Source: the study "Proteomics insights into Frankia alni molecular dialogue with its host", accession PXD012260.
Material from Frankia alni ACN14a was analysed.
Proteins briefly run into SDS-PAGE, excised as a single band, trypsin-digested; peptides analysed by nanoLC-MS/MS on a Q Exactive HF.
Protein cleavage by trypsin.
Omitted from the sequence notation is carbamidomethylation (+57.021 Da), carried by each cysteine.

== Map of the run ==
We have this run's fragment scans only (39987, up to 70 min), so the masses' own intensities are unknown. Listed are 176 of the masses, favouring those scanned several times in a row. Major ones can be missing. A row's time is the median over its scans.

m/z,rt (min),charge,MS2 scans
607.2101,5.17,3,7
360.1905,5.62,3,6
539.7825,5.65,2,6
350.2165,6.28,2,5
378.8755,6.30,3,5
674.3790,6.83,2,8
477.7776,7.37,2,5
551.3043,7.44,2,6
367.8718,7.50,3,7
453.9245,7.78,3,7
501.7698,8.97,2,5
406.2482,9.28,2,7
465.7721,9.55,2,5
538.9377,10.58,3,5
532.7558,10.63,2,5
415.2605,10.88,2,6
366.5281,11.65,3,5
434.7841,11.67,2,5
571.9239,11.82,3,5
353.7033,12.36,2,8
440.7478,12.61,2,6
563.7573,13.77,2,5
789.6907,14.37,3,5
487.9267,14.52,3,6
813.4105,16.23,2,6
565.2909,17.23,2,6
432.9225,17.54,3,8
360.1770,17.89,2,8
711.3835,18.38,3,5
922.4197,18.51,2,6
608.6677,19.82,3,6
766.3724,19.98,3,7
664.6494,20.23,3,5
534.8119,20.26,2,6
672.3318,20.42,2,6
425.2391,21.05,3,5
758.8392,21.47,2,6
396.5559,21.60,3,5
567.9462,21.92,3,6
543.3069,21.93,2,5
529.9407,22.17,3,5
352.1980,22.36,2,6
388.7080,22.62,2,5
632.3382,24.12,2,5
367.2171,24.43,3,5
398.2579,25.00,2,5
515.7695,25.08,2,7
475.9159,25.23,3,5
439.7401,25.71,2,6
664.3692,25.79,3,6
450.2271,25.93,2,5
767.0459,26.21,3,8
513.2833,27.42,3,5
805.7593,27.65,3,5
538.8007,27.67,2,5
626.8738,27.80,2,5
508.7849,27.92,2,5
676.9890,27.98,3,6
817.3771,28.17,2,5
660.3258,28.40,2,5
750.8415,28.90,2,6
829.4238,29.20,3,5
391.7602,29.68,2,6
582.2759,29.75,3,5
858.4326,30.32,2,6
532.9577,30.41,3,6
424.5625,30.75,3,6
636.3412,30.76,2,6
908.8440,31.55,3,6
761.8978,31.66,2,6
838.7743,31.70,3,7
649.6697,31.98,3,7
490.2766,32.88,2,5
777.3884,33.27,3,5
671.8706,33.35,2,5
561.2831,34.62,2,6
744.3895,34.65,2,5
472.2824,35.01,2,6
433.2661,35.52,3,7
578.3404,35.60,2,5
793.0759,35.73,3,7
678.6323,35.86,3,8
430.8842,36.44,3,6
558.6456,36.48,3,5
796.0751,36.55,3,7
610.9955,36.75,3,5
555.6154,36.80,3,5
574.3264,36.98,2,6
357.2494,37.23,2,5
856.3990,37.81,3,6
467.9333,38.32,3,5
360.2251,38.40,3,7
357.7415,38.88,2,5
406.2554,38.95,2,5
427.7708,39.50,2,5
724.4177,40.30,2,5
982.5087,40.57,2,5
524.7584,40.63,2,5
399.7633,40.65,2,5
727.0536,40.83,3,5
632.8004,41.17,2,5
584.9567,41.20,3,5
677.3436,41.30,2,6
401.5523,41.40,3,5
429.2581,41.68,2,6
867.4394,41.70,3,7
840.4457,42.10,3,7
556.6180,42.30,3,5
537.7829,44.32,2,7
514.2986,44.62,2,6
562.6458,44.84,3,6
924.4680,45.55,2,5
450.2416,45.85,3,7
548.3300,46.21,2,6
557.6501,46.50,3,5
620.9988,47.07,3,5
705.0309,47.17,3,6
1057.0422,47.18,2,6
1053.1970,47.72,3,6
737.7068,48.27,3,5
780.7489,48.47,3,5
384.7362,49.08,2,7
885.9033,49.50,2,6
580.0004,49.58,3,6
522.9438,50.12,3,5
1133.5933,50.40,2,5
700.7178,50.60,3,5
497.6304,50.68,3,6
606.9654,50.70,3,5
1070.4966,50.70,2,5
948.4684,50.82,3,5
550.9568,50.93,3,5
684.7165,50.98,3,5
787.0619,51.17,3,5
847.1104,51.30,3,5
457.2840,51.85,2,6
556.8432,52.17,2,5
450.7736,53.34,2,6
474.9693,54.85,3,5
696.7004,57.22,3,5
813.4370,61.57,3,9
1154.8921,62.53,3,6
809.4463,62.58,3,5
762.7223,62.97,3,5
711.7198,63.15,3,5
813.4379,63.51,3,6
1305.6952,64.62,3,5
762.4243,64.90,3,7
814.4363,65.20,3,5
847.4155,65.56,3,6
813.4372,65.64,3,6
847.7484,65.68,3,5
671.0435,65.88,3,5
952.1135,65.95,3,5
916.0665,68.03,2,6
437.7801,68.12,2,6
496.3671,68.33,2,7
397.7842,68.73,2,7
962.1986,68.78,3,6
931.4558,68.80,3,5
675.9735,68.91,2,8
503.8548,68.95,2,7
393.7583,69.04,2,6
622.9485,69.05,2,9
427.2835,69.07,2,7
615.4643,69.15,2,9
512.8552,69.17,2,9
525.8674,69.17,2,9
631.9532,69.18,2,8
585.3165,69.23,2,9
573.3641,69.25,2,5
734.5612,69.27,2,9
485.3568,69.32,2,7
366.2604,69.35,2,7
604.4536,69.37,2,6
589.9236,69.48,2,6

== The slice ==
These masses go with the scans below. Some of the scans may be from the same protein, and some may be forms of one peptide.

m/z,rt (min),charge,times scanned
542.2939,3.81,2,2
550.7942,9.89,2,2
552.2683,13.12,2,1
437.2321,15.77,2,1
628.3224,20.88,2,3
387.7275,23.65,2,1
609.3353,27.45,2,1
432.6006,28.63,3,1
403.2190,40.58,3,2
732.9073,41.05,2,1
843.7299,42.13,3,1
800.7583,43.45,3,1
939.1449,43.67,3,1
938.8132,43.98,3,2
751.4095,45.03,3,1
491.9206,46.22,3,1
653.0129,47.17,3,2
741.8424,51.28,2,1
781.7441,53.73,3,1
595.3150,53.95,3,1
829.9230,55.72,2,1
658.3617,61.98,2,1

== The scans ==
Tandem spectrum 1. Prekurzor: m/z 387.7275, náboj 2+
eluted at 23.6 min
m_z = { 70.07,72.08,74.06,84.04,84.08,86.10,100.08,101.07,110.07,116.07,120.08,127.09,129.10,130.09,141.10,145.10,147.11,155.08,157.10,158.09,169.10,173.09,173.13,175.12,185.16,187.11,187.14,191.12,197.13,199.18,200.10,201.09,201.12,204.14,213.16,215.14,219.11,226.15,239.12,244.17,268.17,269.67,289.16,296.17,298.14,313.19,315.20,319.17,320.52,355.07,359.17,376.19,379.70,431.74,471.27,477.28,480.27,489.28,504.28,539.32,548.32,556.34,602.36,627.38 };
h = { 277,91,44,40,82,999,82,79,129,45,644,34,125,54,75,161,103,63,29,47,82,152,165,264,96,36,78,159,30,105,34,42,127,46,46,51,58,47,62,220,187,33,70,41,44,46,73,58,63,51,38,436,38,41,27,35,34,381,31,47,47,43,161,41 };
Peak annotations: 175.12 y1, 289.16 y3, 376.19 y4, 489.28 y5, 602.36 y6, 173.09 b2, 158.09 y1-NH3, 359.17 y4-NH3, 471.27 y5-H2O, 155.08 b2-H2O, 268.17 b3-H2O, 145.10 a2, 173.13 internal LS-CO, 187.14 internal TL-CO, 197.13 internal TL-H2O, 201.12 internal LS, 215.14 internal TL, 74.06 T immonium, 86.10 L/I immonium
Candidate sequences:
- ATLLSGGR (99%)
From: Acyl-CoA dehydrogenase (FRAAL4883, Q0RG65)

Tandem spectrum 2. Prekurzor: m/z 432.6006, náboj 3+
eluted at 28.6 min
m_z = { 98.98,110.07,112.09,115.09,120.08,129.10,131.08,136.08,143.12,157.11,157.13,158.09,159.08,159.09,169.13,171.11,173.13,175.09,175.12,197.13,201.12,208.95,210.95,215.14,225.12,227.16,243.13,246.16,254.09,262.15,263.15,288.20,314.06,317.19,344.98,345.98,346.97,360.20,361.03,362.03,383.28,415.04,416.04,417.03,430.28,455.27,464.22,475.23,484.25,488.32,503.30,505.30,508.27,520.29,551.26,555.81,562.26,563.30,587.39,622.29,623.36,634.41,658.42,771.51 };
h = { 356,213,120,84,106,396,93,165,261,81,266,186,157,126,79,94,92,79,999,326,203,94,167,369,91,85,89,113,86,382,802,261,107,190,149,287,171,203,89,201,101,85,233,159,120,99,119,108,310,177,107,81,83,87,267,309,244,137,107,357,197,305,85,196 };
Peak annotations: 175.12 y1, 288.20 y2, 488.32 y4, 587.39 y5, 658.42 y6, 771.51 y7, 157.11 b2++, 263.15 b4++, 455.27 b8++, 158.09 y1-NH3, 508.27 b4-NH3, 112.09 R-NH3 immonium
Candidate sequences:
- RRPDIAVTVLR (99%)
From: UDP-glucose 4-epimerase (galE, Q0RS23)

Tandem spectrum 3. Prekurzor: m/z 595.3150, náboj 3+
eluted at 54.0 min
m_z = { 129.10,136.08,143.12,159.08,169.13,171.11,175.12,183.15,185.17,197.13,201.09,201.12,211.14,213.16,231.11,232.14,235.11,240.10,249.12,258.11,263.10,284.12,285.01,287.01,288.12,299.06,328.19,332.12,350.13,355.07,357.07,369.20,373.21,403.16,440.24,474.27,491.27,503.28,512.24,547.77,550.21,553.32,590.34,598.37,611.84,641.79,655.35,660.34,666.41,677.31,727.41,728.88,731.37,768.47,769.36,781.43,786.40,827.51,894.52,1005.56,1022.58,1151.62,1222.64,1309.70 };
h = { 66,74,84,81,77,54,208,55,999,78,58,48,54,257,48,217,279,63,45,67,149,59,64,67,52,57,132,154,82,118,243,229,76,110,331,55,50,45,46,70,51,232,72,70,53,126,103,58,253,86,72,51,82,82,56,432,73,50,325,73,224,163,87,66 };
Peak annotations: 175.12 y1, 232.14 y2, 369.20 y3, 440.24 y4, 553.32 y5, 666.41 y6, 781.43 y7, 894.52 y8, 1022.58 y9, 1151.62 y10, 1222.64 y11, 611.84 y11++, 1309.70 y12, 655.35 y12++, 728.88 y13++, 786.40 y14++, 213.16 b2, 328.19 b3, 1005.56 y9-NH3, 503.28 y9-NH3++, 185.17 a2, 159.08 internal SA, 201.09 internal AE, 235.11 internal FS, 240.10 internal EQ-H2O, 258.11 internal EQ, 263.10 internal DF, 332.12 internal DFS-H2O, 350.13 internal DFS
Candidate sequences:
- LVDFSAEQLDLLAHGR (99%)
From: UDP-glucose 4-epimerase (galE, Q0RS23)

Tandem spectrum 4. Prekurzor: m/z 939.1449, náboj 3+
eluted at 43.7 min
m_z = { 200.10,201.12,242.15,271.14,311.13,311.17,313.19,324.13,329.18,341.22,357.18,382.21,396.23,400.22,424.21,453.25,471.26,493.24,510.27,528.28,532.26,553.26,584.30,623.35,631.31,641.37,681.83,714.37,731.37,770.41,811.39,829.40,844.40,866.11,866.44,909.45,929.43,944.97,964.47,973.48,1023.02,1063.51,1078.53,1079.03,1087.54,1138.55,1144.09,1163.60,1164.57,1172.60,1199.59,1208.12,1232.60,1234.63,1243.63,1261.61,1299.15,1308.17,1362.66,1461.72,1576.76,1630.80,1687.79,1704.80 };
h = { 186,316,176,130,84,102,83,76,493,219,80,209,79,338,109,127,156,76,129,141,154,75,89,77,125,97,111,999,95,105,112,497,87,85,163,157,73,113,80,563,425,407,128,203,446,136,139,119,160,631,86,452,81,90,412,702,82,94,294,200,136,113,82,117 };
Peak annotations: 341.22 y3, 714.37 y6, 829.40 y7, 1063.51 y9, 532.26 y9++, 1261.61 y11, 631.31 y11++, 1362.66 y12, 681.83 y12++, 1461.72 y13, 731.37 y13++, 1576.76 y14, 1704.80 y15, 909.45 y16++, 944.97 y17++, 973.48 y18++, 1023.02 y19++, 1087.54 y20++, 1144.09 y21++, 1172.60 y22++, 1208.12 y23++, 1243.63 y24++, 201.12 b2, 329.18 b3, 400.22 b4, 471.26 b5, 528.28 b6, 641.37 b7, 770.41 b8, 1687.79 y15-NH3, 844.40 y15-NH3++, 964.47 y18-H2O++, 1078.53 y20-H2O++, 1079.03 y20-NH3++, 1163.60 y22-H2O++, 1199.59 y23-NH3++, 1234.63 y24-H2O++, 1299.15 y25-NH3++, 311.17 b3-H2O, 382.21 b4-H2O, 453.25 b5-H2O, 510.27 b6-H2O, 623.35 b7-H2O, 200.10 internal QA, 242.15 internal LQ, 271.14 internal QAA, 313.19 internal LQA, 357.18 internal IQD
Candidate sequences:
- SLQAAGLEVGAIQDVTPTPHN(deam)GCRPPK at M+1 (90%)
From: Small ribosomal subunit protein uS11 (rpsK, Q0RRP5)

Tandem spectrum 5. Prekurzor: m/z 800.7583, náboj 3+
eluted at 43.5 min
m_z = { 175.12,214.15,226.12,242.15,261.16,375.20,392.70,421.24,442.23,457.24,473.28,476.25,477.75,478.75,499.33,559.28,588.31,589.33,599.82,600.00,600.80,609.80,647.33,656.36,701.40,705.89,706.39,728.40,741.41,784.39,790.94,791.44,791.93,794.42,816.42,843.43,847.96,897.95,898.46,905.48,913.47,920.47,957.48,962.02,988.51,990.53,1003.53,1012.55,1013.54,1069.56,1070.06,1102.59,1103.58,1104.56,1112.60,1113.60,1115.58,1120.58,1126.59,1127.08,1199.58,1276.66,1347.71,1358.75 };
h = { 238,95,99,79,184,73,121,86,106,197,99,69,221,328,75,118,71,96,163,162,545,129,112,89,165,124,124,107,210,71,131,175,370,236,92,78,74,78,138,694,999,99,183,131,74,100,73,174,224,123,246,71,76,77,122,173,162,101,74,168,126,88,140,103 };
Peak annotations: 175.12 y1, 473.28 y4, 588.31 y5, 701.40 y6, 816.42 y7, 913.47 y8, 457.24 y8++, 1012.55 y9, 1113.60 y10, 1276.66 y11, 1347.71 y12, 1115.58 y21++, 477.75 b10++, 784.39 b16-NH3++, 898.46 b18-NH3++, 1104.56 b22-H2O++, 226.12 internal PGA
Candidate sequences:
- GIPGANAVHHVAYTVPDLDQAVR (90%)
From: VOC domain-containing protein (FRAAL4638, Q0RGV6)
Apparently also in the isolation window: ALAASRRDDLEIVAVNDLTNNK/3 at m/z 800.09, with 261.16 y2, 375.20 y3, 476.25 y4, 589.33 y5, 988.51 y9

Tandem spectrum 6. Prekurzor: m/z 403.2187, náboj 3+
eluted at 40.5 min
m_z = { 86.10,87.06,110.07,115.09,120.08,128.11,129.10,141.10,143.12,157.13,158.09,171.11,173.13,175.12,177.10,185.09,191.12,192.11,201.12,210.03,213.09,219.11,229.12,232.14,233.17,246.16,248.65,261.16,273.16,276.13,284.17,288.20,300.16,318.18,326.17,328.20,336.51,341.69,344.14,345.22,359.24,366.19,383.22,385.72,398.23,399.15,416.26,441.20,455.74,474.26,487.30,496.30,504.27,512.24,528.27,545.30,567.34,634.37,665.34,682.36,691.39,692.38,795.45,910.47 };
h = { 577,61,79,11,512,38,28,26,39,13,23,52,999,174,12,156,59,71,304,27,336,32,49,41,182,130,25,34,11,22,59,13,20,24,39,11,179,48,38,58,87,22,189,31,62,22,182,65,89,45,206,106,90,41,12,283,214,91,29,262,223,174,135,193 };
Peak annotations: 175.12 y1, 246.16 y2, 383.22 y3, 192.11 y3++, 496.30 y4, 248.65 y4++, 567.34 y5, 284.17 y5++, 682.36 y6, 341.69 y6++, 795.45 y7, 398.23 y7++, 910.47 y8, 455.74 y8++, 504.27 y9++, 336.51 y9+++, 201.12 b2, 158.09 y1-NH3, 366.19 y3-NH3, 665.34 y6-NH3, 173.13 a2, 185.09 internal PD-CO, 213.09 internal PD, 229.12 internal DL, 300.16 internal LDA, 326.17 internal LPD, 441.20 internal PDLD, 512.24 internal PDLDA, 86.10 L/I immonium, 110.07 H immonium
Candidate sequences:
- SLPDLDALHAR (99%)
From: Acyl-CoA dehydrogenase (FRAAL4883, Q0RG65)

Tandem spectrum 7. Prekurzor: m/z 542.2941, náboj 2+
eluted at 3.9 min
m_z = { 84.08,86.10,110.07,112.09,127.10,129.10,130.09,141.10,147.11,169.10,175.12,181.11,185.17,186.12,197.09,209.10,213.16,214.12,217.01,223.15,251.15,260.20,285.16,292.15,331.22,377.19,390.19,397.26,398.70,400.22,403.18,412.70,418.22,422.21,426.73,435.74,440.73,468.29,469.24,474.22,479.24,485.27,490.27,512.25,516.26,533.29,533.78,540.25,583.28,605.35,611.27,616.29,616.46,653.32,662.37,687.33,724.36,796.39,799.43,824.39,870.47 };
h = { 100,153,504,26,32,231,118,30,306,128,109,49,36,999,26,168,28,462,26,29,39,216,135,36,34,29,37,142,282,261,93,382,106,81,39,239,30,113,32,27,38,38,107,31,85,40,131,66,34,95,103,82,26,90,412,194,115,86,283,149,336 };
Peak annotations: 147.11 y1, 260.20 y2, 397.26 y3, 468.29 y4, 605.35 y5, 662.37 y6, 799.43 y7, 400.22 y7++, 870.47 y8, 435.74 y8++, 485.27 y9++, 214.12 b2, 285.16 b3, 422.21 b4, 479.24 b5, 616.29 b6, 687.33 b7, 824.39 b8, 412.70 b8++, 469.24 b9++, 129.10 y1-H2O, 130.09 y1-NH3, 197.09 b2-NH3, 186.12 a2, 796.39 a8, 533.29 precursor-H2O++, 533.78 precursor-NH3++, 181.11 internal AH-CO, 209.10 internal AH, 223.15 internal HI-CO, 251.15 internal HI, 403.18 internal AHGH, 84.08 K-NH3 immonium, 86.10 L/I immonium, 110.07 H immonium
Candidate sequences:
- NVAHGHAHIK (99%)
From: Small ribosomal subunit protein uS11 (rpsK, Q0RRP5)

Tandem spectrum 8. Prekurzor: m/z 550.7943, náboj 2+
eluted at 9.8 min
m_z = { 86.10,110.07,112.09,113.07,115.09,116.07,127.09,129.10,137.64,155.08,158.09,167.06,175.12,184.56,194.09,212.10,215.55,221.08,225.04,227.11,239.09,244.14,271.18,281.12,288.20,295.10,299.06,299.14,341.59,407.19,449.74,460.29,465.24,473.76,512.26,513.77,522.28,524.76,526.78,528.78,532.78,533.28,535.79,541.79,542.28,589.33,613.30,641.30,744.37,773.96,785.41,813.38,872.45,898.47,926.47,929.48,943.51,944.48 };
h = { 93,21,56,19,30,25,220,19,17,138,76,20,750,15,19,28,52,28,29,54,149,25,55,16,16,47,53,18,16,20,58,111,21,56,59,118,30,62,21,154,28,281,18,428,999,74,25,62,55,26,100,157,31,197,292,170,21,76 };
Peak annotations: 175.12 y1, 288.20 y2, 460.29 y4, 589.33 y5, 473.76 y9++, 522.28 y10++, 155.08 b2, 212.10 b3, 299.14 b4, 512.26 b6, 641.30 b7, 813.38 b9, 407.19 b9++, 926.47 b10, 158.09 y1-NH3, 271.18 y2-NH3, 872.45 y8-NH3, 929.48 y9-NH3, 465.24 y9-NH3++, 513.77 y10-NH3++, 194.09 b3-H2O, 281.12 b4-H2O, 127.09 a2, 613.30 a7, 898.47 a10, 541.79 precursor-H2O++, 542.28 precursor-NH3++, 86.10 L/I immonium, 112.09 R-NH3 immonium
Candidate sequences:
- GPGSGRETAIR (99%)
From: Small ribosomal subunit protein uS11 (rpsK, Q0RRP5)

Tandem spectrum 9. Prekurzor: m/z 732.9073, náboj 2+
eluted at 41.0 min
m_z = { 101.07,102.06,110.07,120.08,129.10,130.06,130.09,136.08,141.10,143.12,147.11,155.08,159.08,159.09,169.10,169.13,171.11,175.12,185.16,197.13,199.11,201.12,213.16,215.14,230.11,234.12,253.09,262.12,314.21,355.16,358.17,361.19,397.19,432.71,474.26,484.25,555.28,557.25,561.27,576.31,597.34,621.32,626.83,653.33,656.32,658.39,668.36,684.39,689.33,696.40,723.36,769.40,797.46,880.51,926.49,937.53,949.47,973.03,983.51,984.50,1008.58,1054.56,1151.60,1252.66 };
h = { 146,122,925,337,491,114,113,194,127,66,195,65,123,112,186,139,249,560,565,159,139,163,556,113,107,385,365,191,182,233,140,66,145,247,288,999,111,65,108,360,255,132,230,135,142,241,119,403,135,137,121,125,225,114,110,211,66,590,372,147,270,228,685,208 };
Peak annotations: 175.12 y1, 484.25 y4, 597.34 y5, 696.40 y6, 797.46 y7, 926.49 y8, 983.51 y9, 1054.56 y10, 1151.60 y11, 576.31 y11++, 1252.66 y12, 626.83 y12++, 213.16 b2, 314.21 b3, 668.36 b7, 769.40 b8, 185.16 a2, 355.16 internal PAGE, 555.28 internal PAGETV, 102.06 E immonium
Candidate sequences:
- IVTPAGETVLPPDR (99%)
From: FHA domain-containing protein (FRAAL1603, Q0RQB8)

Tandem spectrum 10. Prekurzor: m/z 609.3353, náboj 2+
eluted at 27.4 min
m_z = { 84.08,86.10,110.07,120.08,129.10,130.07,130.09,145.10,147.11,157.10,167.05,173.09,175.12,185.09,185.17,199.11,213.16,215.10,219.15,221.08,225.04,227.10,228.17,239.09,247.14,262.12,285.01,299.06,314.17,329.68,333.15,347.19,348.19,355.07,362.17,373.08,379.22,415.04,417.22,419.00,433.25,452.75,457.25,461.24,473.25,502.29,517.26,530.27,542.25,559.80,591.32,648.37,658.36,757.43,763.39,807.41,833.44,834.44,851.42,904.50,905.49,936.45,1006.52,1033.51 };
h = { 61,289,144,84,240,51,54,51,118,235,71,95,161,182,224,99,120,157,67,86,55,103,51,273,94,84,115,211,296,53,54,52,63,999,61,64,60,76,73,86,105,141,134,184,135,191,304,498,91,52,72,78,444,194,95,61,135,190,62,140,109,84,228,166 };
Peak annotations: 175.12 y1, 473.25 y5, 530.27 y6, 658.36 y7, 329.68 y7++, 757.43 y8, 379.22 y8++, 904.50 y9, 452.75 y9++, 502.29 y10++, 559.80 y11++, 215.10 b2, 314.17 b3, 461.24 b4, 433.25 a4, 362.17 internal DVF, 84.08 K-NH3 immonium, 120.08 F immonium
Candidate sequences:
- VDVFVKGPGSGR (99%)
From: Small ribosomal subunit protein uS11 (rpsK, Q0RRP5)
Apparently also in the isolation window: LVTAADTATVTR/2 at m/z 609.84, with 213.16 b2, 648.37 y6, 763.39 y7, 834.44 y8, 1006.52 y10

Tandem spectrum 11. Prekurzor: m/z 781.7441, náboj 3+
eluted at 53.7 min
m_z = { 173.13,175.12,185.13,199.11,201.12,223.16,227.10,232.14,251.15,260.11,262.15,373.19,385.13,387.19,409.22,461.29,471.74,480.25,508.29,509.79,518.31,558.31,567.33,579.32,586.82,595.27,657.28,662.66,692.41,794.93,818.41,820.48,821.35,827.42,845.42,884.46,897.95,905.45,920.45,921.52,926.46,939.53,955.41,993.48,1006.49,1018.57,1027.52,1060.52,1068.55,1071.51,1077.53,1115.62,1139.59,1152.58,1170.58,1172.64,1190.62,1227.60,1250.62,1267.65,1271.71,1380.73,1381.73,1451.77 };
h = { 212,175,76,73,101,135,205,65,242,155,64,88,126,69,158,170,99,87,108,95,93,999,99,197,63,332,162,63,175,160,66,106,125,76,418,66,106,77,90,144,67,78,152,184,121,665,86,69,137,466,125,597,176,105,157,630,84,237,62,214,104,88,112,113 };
Peak annotations: none
Candidate sequences: no peptide assigned

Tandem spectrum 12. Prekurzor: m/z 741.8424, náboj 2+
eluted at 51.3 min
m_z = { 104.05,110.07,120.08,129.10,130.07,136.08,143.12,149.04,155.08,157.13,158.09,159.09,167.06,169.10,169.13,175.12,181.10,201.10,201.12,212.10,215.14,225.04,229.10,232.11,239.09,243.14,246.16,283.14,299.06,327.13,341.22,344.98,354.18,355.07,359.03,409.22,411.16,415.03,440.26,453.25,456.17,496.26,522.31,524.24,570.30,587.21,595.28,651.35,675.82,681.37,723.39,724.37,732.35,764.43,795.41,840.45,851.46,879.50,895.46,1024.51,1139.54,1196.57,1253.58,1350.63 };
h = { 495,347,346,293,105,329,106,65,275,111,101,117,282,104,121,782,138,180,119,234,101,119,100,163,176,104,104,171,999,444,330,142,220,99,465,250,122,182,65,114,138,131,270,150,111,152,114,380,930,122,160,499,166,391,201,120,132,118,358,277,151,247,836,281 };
Peak annotations: 175.12 y1, 246.16 y2, 409.22 y3, 522.31 y4, 651.35 y5, 764.43 y6, 895.46 y7, 1024.51 y8, 1139.54 y9, 1196.57 y10, 1253.58 y11, 1350.63 y12, 675.82 y12++, 229.10 b2, 587.21 b6, 158.09 y1-NH3, 201.10 a2, 732.35 precursor-H2O++, 155.08 internal PG, 212.10 internal PGG, 215.14 internal IE-CO, 243.14 internal IE, 327.13 internal PGGD, 456.17 internal PGGDE, 104.05 M immonium, 136.08 Y immonium
Candidate sequences:
- MPGGDEMIEIYAR at M+1 (99%)
From: Acyl-CoA dehydrogenase (FRAAL4883, Q0RG65)

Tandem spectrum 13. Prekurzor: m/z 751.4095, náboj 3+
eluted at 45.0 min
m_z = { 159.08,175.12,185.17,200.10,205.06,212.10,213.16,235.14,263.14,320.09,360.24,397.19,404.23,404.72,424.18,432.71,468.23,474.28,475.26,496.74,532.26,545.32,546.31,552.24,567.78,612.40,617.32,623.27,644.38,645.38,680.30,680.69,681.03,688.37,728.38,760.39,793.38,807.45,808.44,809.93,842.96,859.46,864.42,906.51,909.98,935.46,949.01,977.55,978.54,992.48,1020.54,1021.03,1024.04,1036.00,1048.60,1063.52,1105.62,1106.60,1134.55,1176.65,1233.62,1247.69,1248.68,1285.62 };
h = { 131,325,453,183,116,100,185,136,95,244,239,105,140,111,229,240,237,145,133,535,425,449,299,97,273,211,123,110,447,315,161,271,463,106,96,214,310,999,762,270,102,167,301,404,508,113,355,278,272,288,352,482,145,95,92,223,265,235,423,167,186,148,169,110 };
Peak annotations: 175.12 y1, 360.24 y3, 474.28 y4, 545.32 y5, 644.38 y6, 807.45 y7, 404.23 y7++, 906.51 y8, 977.55 y9, 1048.60 y10, 1105.62 y11, 1176.65 y12, 1247.69 y13, 1020.54 y22++, 680.69 y22+++, 213.16 b2, 185.17 a2, 200.10 internal AAG, 212.10 internal PGG, 424.18 internal PGGPD, 552.24 internal PGGPDQ, 681.03 y22+++ isotope, 1021.03 y22++ isotope, 1248.68 y13 isotope
Candidate sequences:
- VLPGGPDQAGLAAGAAVYVANGKR (99%)
From: Gamma carbonic anhydrase family protein (FRAAL2078, Q0RP08)

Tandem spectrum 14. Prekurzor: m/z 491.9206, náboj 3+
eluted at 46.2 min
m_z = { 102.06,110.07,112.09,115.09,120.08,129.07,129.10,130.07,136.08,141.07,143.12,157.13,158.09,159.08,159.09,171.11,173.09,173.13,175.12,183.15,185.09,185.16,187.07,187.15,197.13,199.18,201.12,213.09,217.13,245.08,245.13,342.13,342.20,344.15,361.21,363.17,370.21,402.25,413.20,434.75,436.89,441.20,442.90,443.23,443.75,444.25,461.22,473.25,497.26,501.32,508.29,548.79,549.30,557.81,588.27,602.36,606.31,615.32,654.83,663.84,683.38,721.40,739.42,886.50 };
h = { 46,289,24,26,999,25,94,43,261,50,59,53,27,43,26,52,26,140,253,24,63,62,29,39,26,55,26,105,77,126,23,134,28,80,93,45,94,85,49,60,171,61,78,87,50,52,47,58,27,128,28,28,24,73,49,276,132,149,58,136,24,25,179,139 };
Peak annotations: 175.12 y1, 402.25 y3, 501.32 y4, 602.36 y5, 739.42 y6, 370.21 y6++, 886.50 y7, 443.75 y7++, 615.32 y10++, 663.84 y11++, 442.90 y11+++, 245.13 b2, 588.27 b5, 158.09 y1-NH3, 721.40 y6-H2O, 361.21 y6-H2O++, 434.75 y7-H2O++, 548.79 y9-H2O++, 606.31 y10-H2O++, 654.83 y11-H2O++, 217.13 a2, 173.13 internal TV-CO, 185.09 internal PD-CO, 201.12 internal TV, 213.09 internal PD, 245.08 internal DE, 342.13 internal PDE, 344.15 internal DEV, 441.20 internal PDEV, 102.06 E immonium, 110.07 H immonium, 112.09 R-NH3 immonium, 120.08 F immonium, 443.23 y11+++ isotope, 444.25 y7++ isotope
Candidate sequences:
- FPDEVFHTVINR (99%)
From: Chromosome partitioning protein (Partial match) (FRAAL2247, Q0RNJ2)

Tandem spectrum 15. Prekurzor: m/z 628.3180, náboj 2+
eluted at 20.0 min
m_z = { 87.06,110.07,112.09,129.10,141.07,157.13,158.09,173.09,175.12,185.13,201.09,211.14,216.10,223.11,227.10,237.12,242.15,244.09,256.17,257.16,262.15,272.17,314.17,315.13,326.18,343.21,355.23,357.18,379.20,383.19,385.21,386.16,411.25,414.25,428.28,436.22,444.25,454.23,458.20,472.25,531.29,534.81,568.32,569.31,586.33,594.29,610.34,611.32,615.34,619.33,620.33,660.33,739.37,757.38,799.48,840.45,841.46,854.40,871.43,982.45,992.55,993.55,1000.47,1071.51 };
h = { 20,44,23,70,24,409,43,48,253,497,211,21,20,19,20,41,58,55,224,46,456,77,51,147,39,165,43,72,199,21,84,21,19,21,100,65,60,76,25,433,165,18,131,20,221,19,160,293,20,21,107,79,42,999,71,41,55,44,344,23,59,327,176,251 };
Peak annotations: 175.12 y1, 343.21 y3, 444.25 y4, 531.29 y5, 660.33 y6, 757.38 y7, 379.20 y7++, 871.43 y8, 436.22 y8++, 1000.47 y9, 1071.51 y10, 185.13 b2, 256.17 b3, 385.21 b4, 158.09 y1-NH3, 326.18 y3-NH3, 739.37 y7-H2O, 854.40 y8-NH3, 982.45 y9-H2O, 157.13 a2, 173.09 internal AE-CO, 201.09 internal AE, 216.10 internal EN-CO, 227.10 internal PE, 244.09 internal EN, 314.17 internal LAE, 315.13 internal AEN, 87.06 N immonium, 112.09 R-NH3 immonium
Candidate sequences:
- ALAENPESTPAR (99%)
From: Transcriptional regulator (FRAAL0198, Q0RU68)

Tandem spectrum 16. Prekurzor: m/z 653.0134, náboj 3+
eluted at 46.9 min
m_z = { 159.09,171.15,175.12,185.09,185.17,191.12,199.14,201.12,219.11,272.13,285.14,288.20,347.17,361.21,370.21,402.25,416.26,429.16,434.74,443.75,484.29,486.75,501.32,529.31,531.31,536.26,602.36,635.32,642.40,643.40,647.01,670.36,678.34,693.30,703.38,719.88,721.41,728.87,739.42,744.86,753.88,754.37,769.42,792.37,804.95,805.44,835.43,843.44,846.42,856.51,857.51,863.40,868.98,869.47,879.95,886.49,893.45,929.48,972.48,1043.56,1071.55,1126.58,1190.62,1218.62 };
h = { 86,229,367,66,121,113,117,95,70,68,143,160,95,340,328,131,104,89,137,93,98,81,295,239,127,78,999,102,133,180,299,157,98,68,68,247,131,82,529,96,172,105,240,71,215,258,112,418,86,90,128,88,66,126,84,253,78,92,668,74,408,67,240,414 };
Against scan 14, the neutral mass is about 483.28 Da heavier. Shared peaks include scan 14's y1, y3, y4, y5, y6, y6++, y7 and y7++. Moved by the same mass: scan 14's b5 to 1071.55 (b9 here).
Peak annotations: 175.12 y1, 402.25 y3, 501.32 y4, 602.36 y5, 739.42 y6, 370.21 y6++, 886.49 y7, 443.75 y7++, 879.95 y14++, 929.48 y15++, 199.14 b2, 484.29 b4, 843.44 b7, 972.48 b8, 486.75 b8++, 1071.55 b9, 1218.62 b10, 678.34 b11++, 728.87 b12++, 272.13 y2-NH3, 721.41 y6-H2O, 361.21 y6-H2O++, 869.47 y7-NH3, 434.74 y7-H2O++, 171.15 a2, 1043.56 a9, 1190.62 a10, 647.01 precursor-H2O+++, 201.12 internal TV, 285.14 internal FH
Candidate sequences:
- VVERFPDEVFHTVINR (99%)
From: Chromosome partitioning protein (Partial match) (FRAAL2247, Q0RNJ2)

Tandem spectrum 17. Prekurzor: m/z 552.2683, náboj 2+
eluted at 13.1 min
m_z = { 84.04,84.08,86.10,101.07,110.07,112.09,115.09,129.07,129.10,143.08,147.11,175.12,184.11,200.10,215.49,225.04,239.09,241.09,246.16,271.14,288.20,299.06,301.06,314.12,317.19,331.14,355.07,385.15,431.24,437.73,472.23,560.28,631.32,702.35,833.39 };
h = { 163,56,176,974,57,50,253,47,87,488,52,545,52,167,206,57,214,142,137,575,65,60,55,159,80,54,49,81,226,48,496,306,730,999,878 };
Peak annotations: 175.12 y1, 246.16 y2, 317.19 y3, 431.24 y4, 560.28 y5, 631.32 y6, 702.35 y7, 833.39 y8, 143.08 b2, 271.14 b3, 472.23 y9-H2O++, 385.15 b4-NH3, 115.09 a2, 200.10 internal AQ, 331.14 internal AQM, 84.04 E-H2O immonium, 101.07 Q immonium, 112.09 R-NH3 immonium
Candidate sequences:
- AAQMAAENAAR (99%)
From: Small ribosomal subunit protein uS11 (rpsK, Q0RRP5)

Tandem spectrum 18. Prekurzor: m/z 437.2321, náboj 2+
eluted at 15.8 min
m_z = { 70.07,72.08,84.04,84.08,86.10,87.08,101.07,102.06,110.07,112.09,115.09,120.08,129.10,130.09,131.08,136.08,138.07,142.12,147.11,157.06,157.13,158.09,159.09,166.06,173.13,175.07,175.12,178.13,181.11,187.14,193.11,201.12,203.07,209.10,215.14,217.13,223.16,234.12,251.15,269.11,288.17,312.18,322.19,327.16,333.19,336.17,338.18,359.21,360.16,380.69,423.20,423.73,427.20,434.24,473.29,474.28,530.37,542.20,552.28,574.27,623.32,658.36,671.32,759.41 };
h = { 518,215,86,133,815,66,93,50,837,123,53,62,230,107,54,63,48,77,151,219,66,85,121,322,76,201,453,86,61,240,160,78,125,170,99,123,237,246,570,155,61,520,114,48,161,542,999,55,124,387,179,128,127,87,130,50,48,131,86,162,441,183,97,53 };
Peak annotations: 175.12 y1, 338.18 y2, 552.28 y4, 623.32 y5, 380.69 y6++, 251.15 b2, 322.19 b3, 158.09 y1-NH3, 223.16 a2, 181.11 internal HA-CO, 209.10 internal HA, 423.20 internal HAVD, 72.08 V immonium, 86.10 L/I immonium, 110.07 H immonium, 112.09 R-NH3 immonium, 136.08 Y immonium
Candidate sequences:
- LHAVDYR (99%)
From: Acyl-CoA dehydrogenase (FRAAL4883, Q0RG65)

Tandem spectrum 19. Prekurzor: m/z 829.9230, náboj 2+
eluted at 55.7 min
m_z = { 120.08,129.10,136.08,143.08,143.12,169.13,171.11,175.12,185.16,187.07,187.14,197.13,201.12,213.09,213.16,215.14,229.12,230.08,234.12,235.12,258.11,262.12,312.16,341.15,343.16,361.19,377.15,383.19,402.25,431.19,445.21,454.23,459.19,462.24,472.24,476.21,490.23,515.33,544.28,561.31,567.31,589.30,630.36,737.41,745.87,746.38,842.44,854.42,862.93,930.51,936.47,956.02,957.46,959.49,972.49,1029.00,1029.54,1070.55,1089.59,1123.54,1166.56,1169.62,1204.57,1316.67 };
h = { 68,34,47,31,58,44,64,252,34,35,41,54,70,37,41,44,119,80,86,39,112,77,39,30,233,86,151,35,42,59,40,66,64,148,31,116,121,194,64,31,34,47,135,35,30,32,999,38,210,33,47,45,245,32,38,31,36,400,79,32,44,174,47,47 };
Peak annotations: 175.12 y1, 402.25 y4, 515.33 y5, 630.36 y6, 842.44 y8, 957.46 y9, 1070.55 y10, 1169.62 y11, 229.12 b2, 343.16 b3, 490.23 b4, 589.30 b5, 201.12 a2, 462.24 a4, 143.12 internal IG-CO, 171.11 internal IG, 185.16 internal VL-CO, 213.09 internal DP, 213.16 internal VL, 230.08 internal DN, 234.12 internal NF-CO, 262.12 internal NF, 361.19 internal NFV, 377.15 internal DNF, 476.21 internal DNFV, 120.08 F immonium
Candidate sequences:
- IDNFVLDPDDIGAVR (99%)
From: Acyl-CoA dehydrogenase (FRAAL4883, Q0RG65)

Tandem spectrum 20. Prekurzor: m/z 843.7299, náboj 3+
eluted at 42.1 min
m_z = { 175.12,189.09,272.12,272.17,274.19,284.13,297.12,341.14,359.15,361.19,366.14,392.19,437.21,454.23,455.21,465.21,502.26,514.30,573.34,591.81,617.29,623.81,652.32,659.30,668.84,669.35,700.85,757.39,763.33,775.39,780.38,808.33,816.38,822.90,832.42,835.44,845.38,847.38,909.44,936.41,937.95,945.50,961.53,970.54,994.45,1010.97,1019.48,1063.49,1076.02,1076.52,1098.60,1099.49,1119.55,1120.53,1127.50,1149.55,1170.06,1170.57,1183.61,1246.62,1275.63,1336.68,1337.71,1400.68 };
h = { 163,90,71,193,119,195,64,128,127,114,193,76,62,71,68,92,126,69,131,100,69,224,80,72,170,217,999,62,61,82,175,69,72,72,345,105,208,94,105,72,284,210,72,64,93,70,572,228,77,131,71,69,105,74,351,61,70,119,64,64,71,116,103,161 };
Peak annotations: 175.12 y1, 272.17 y2, 502.26 y4, 617.29 y5, 847.38 y7, 994.45 y8, 1275.63 y11, 909.44 y16++, 937.95 y17++, 1019.48 y18++, 1076.02 y19++, 1170.06 y21++, 780.38 y21+++, 189.09 b2, 1010.97 y18-NH3++, 272.12 b3-H2O, 359.15 b4-H2O, 1120.53 b11-NH3, 284.13 internal DPA, 1076.52 y19++ isotope, 1170.57 y21++ isotope
Candidate sequences:
- STTSIYGSSPRDPALFTEDTEPR at M+2 (90%)
From: UDP-glucose 4-epimerase (galE, Q0RS23)

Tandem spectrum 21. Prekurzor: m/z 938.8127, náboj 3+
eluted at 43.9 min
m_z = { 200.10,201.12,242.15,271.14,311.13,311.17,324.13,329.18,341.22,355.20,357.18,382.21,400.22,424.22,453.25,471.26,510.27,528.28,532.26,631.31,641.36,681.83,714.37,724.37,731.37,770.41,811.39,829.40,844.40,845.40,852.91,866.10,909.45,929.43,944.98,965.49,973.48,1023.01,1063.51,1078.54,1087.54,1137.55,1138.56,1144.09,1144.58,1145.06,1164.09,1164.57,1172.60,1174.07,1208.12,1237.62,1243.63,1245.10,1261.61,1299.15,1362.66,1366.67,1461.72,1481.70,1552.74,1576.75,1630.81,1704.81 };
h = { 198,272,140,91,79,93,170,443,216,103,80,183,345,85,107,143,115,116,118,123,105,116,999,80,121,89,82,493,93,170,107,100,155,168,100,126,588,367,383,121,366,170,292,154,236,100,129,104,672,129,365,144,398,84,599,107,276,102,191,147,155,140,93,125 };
Peak annotations: 341.22 y3, 714.37 y6, 829.40 y7, 1063.51 y9, 532.26 y9++, 1164.57 y10, 1261.61 y11, 631.31 y11++, 1362.66 y12, 681.83 y12++, 1461.72 y13, 731.37 y13++, 1576.75 y14, 1704.81 y15, 852.91 y15++, 909.45 y16++, 944.98 y17++, 973.48 y18++, 1023.01 y19++, 1087.54 y20++, 1144.09 y21++, 1172.60 y22++, 1208.12 y23++, 1243.63 y24++, 201.12 b2, 329.18 b3, 400.22 b4, 471.26 b5, 528.28 b6, 641.36 b7, 770.41 b8, 1237.62 b24++, 844.40 y15-NH3++, 1078.54 y20-H2O++, 1164.09 y22-NH3++, 1299.15 y25-NH3++, 311.17 b3-H2O, 382.21 b4-H2O, 453.25 b5-H2O, 510.27 b6-H2O, 200.10 internal QA, 242.15 internal LQ, 271.14 internal QAA, 357.18 internal IQD
Candidate sequences:
- SLQAAGLEVGAIQDVTPTPHN(deam)GCRPPK (99%)
From: Small ribosomal subunit protein uS11 (rpsK, Q0RRP5)

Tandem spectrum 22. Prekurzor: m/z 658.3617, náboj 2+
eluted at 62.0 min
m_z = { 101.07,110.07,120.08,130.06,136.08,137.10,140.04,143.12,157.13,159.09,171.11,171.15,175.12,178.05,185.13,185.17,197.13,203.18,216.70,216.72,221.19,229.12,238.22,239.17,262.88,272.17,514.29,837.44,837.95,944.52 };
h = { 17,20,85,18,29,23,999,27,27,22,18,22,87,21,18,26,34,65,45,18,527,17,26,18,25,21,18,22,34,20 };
Peak annotations: none
Candidate sequences: unassigned

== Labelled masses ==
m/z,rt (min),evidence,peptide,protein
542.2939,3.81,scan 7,NVAHGHAHIK,rpsK
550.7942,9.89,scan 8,GPGSGRETAIR,rpsK
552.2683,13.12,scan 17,AAQMAAENAAR,rpsK
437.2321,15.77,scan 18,LHAVDYR,Acyl-CoA dehydrogenase (Q0RG65)
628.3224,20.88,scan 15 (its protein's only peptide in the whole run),ALAENPESTPAR,Transcriptional regulator (Q0RU68) (rests on one peptide)
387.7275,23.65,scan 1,ATLLSGGR,Acyl-CoA dehydrogenase (Q0RG65)
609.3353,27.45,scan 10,VDVFVKGPGSGR,rpsK
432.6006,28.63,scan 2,RRPDIAVTVLR,galE
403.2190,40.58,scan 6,SLPDLDALHAR,Acyl-CoA dehydrogenase (Q0RG65)
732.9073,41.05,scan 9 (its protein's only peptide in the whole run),IVTPAGETVLPPDR,FHA domain-containing protein (Q0RQB8) (rests on one peptide)
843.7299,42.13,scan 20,STTSIYGSSPRDPALFTEDTEPR at M+2,galE
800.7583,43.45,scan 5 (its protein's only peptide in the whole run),GIPGANAVHHVAYTVPDLDQAVR,VOC domain-containing protein (Q0RGV6) (rests on one peptide)
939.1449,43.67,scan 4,SLQAAGLEVGAIQDVTPTPHN(deam)GCRPPK at M+1,rpsK
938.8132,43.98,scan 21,SLQAAGLEVGAIQDVTPTPHN(deam)GCRPPK,rpsK
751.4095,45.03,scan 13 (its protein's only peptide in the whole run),VLPGGPDQAGLAAGAAVYVANGKR,Gamma carbonic anhydrase family protein (Q0RP08) (rests on one peptide)
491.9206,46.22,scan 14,FPDEVFHTVINR,Chromosome partitioning protein (Partial match) (Q0RNJ2)
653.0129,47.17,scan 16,VVERFPDEVFHTVINR,Chromosome partitioning protein (Partial match) (Q0RNJ2)
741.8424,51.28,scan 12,MPGGDEMIEIYAR at M+1,Acyl-CoA dehydrogenase (Q0RG65)
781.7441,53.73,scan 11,not assigned,-
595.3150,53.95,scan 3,LVDFSAEQLDLLAHGR,galE
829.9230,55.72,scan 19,IDNFVLDPDDIGAVR,Acyl-CoA dehydrogenase (Q0RG65)
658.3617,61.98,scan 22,not assigned,-

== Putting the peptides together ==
- Scans 1, 6, 12, 18 and 19: 5 peptides of Acyl-CoA dehydrogenase (FRAAL4883, Q0RG65). These scans cover residues 60-67, 171-177, 209-219, 239-253 and 296-308 of its 369 residues.
- Scans 2, 3 and 20: 3 peptides of UDP-glucose 4-epimerase (galE, Q0RS23). These scans cover residues 99-121, 145-155 and 252-267 of its 328 residues.
- Scans 4, 7, 8, 10, 17 and 21: 5 peptides of Small ribosomal subunit protein uS11 (rpsK, Q0RRP5). These scans cover residues 20-29, 67-77 and 87-130 of its 134 residues.
- Scans 14 and 16: 2 peptides of Chromosome partitioning protein (Partial match) (FRAAL2247, Q0RNJ2). These scans cover residues 242-257 of its 302 residues.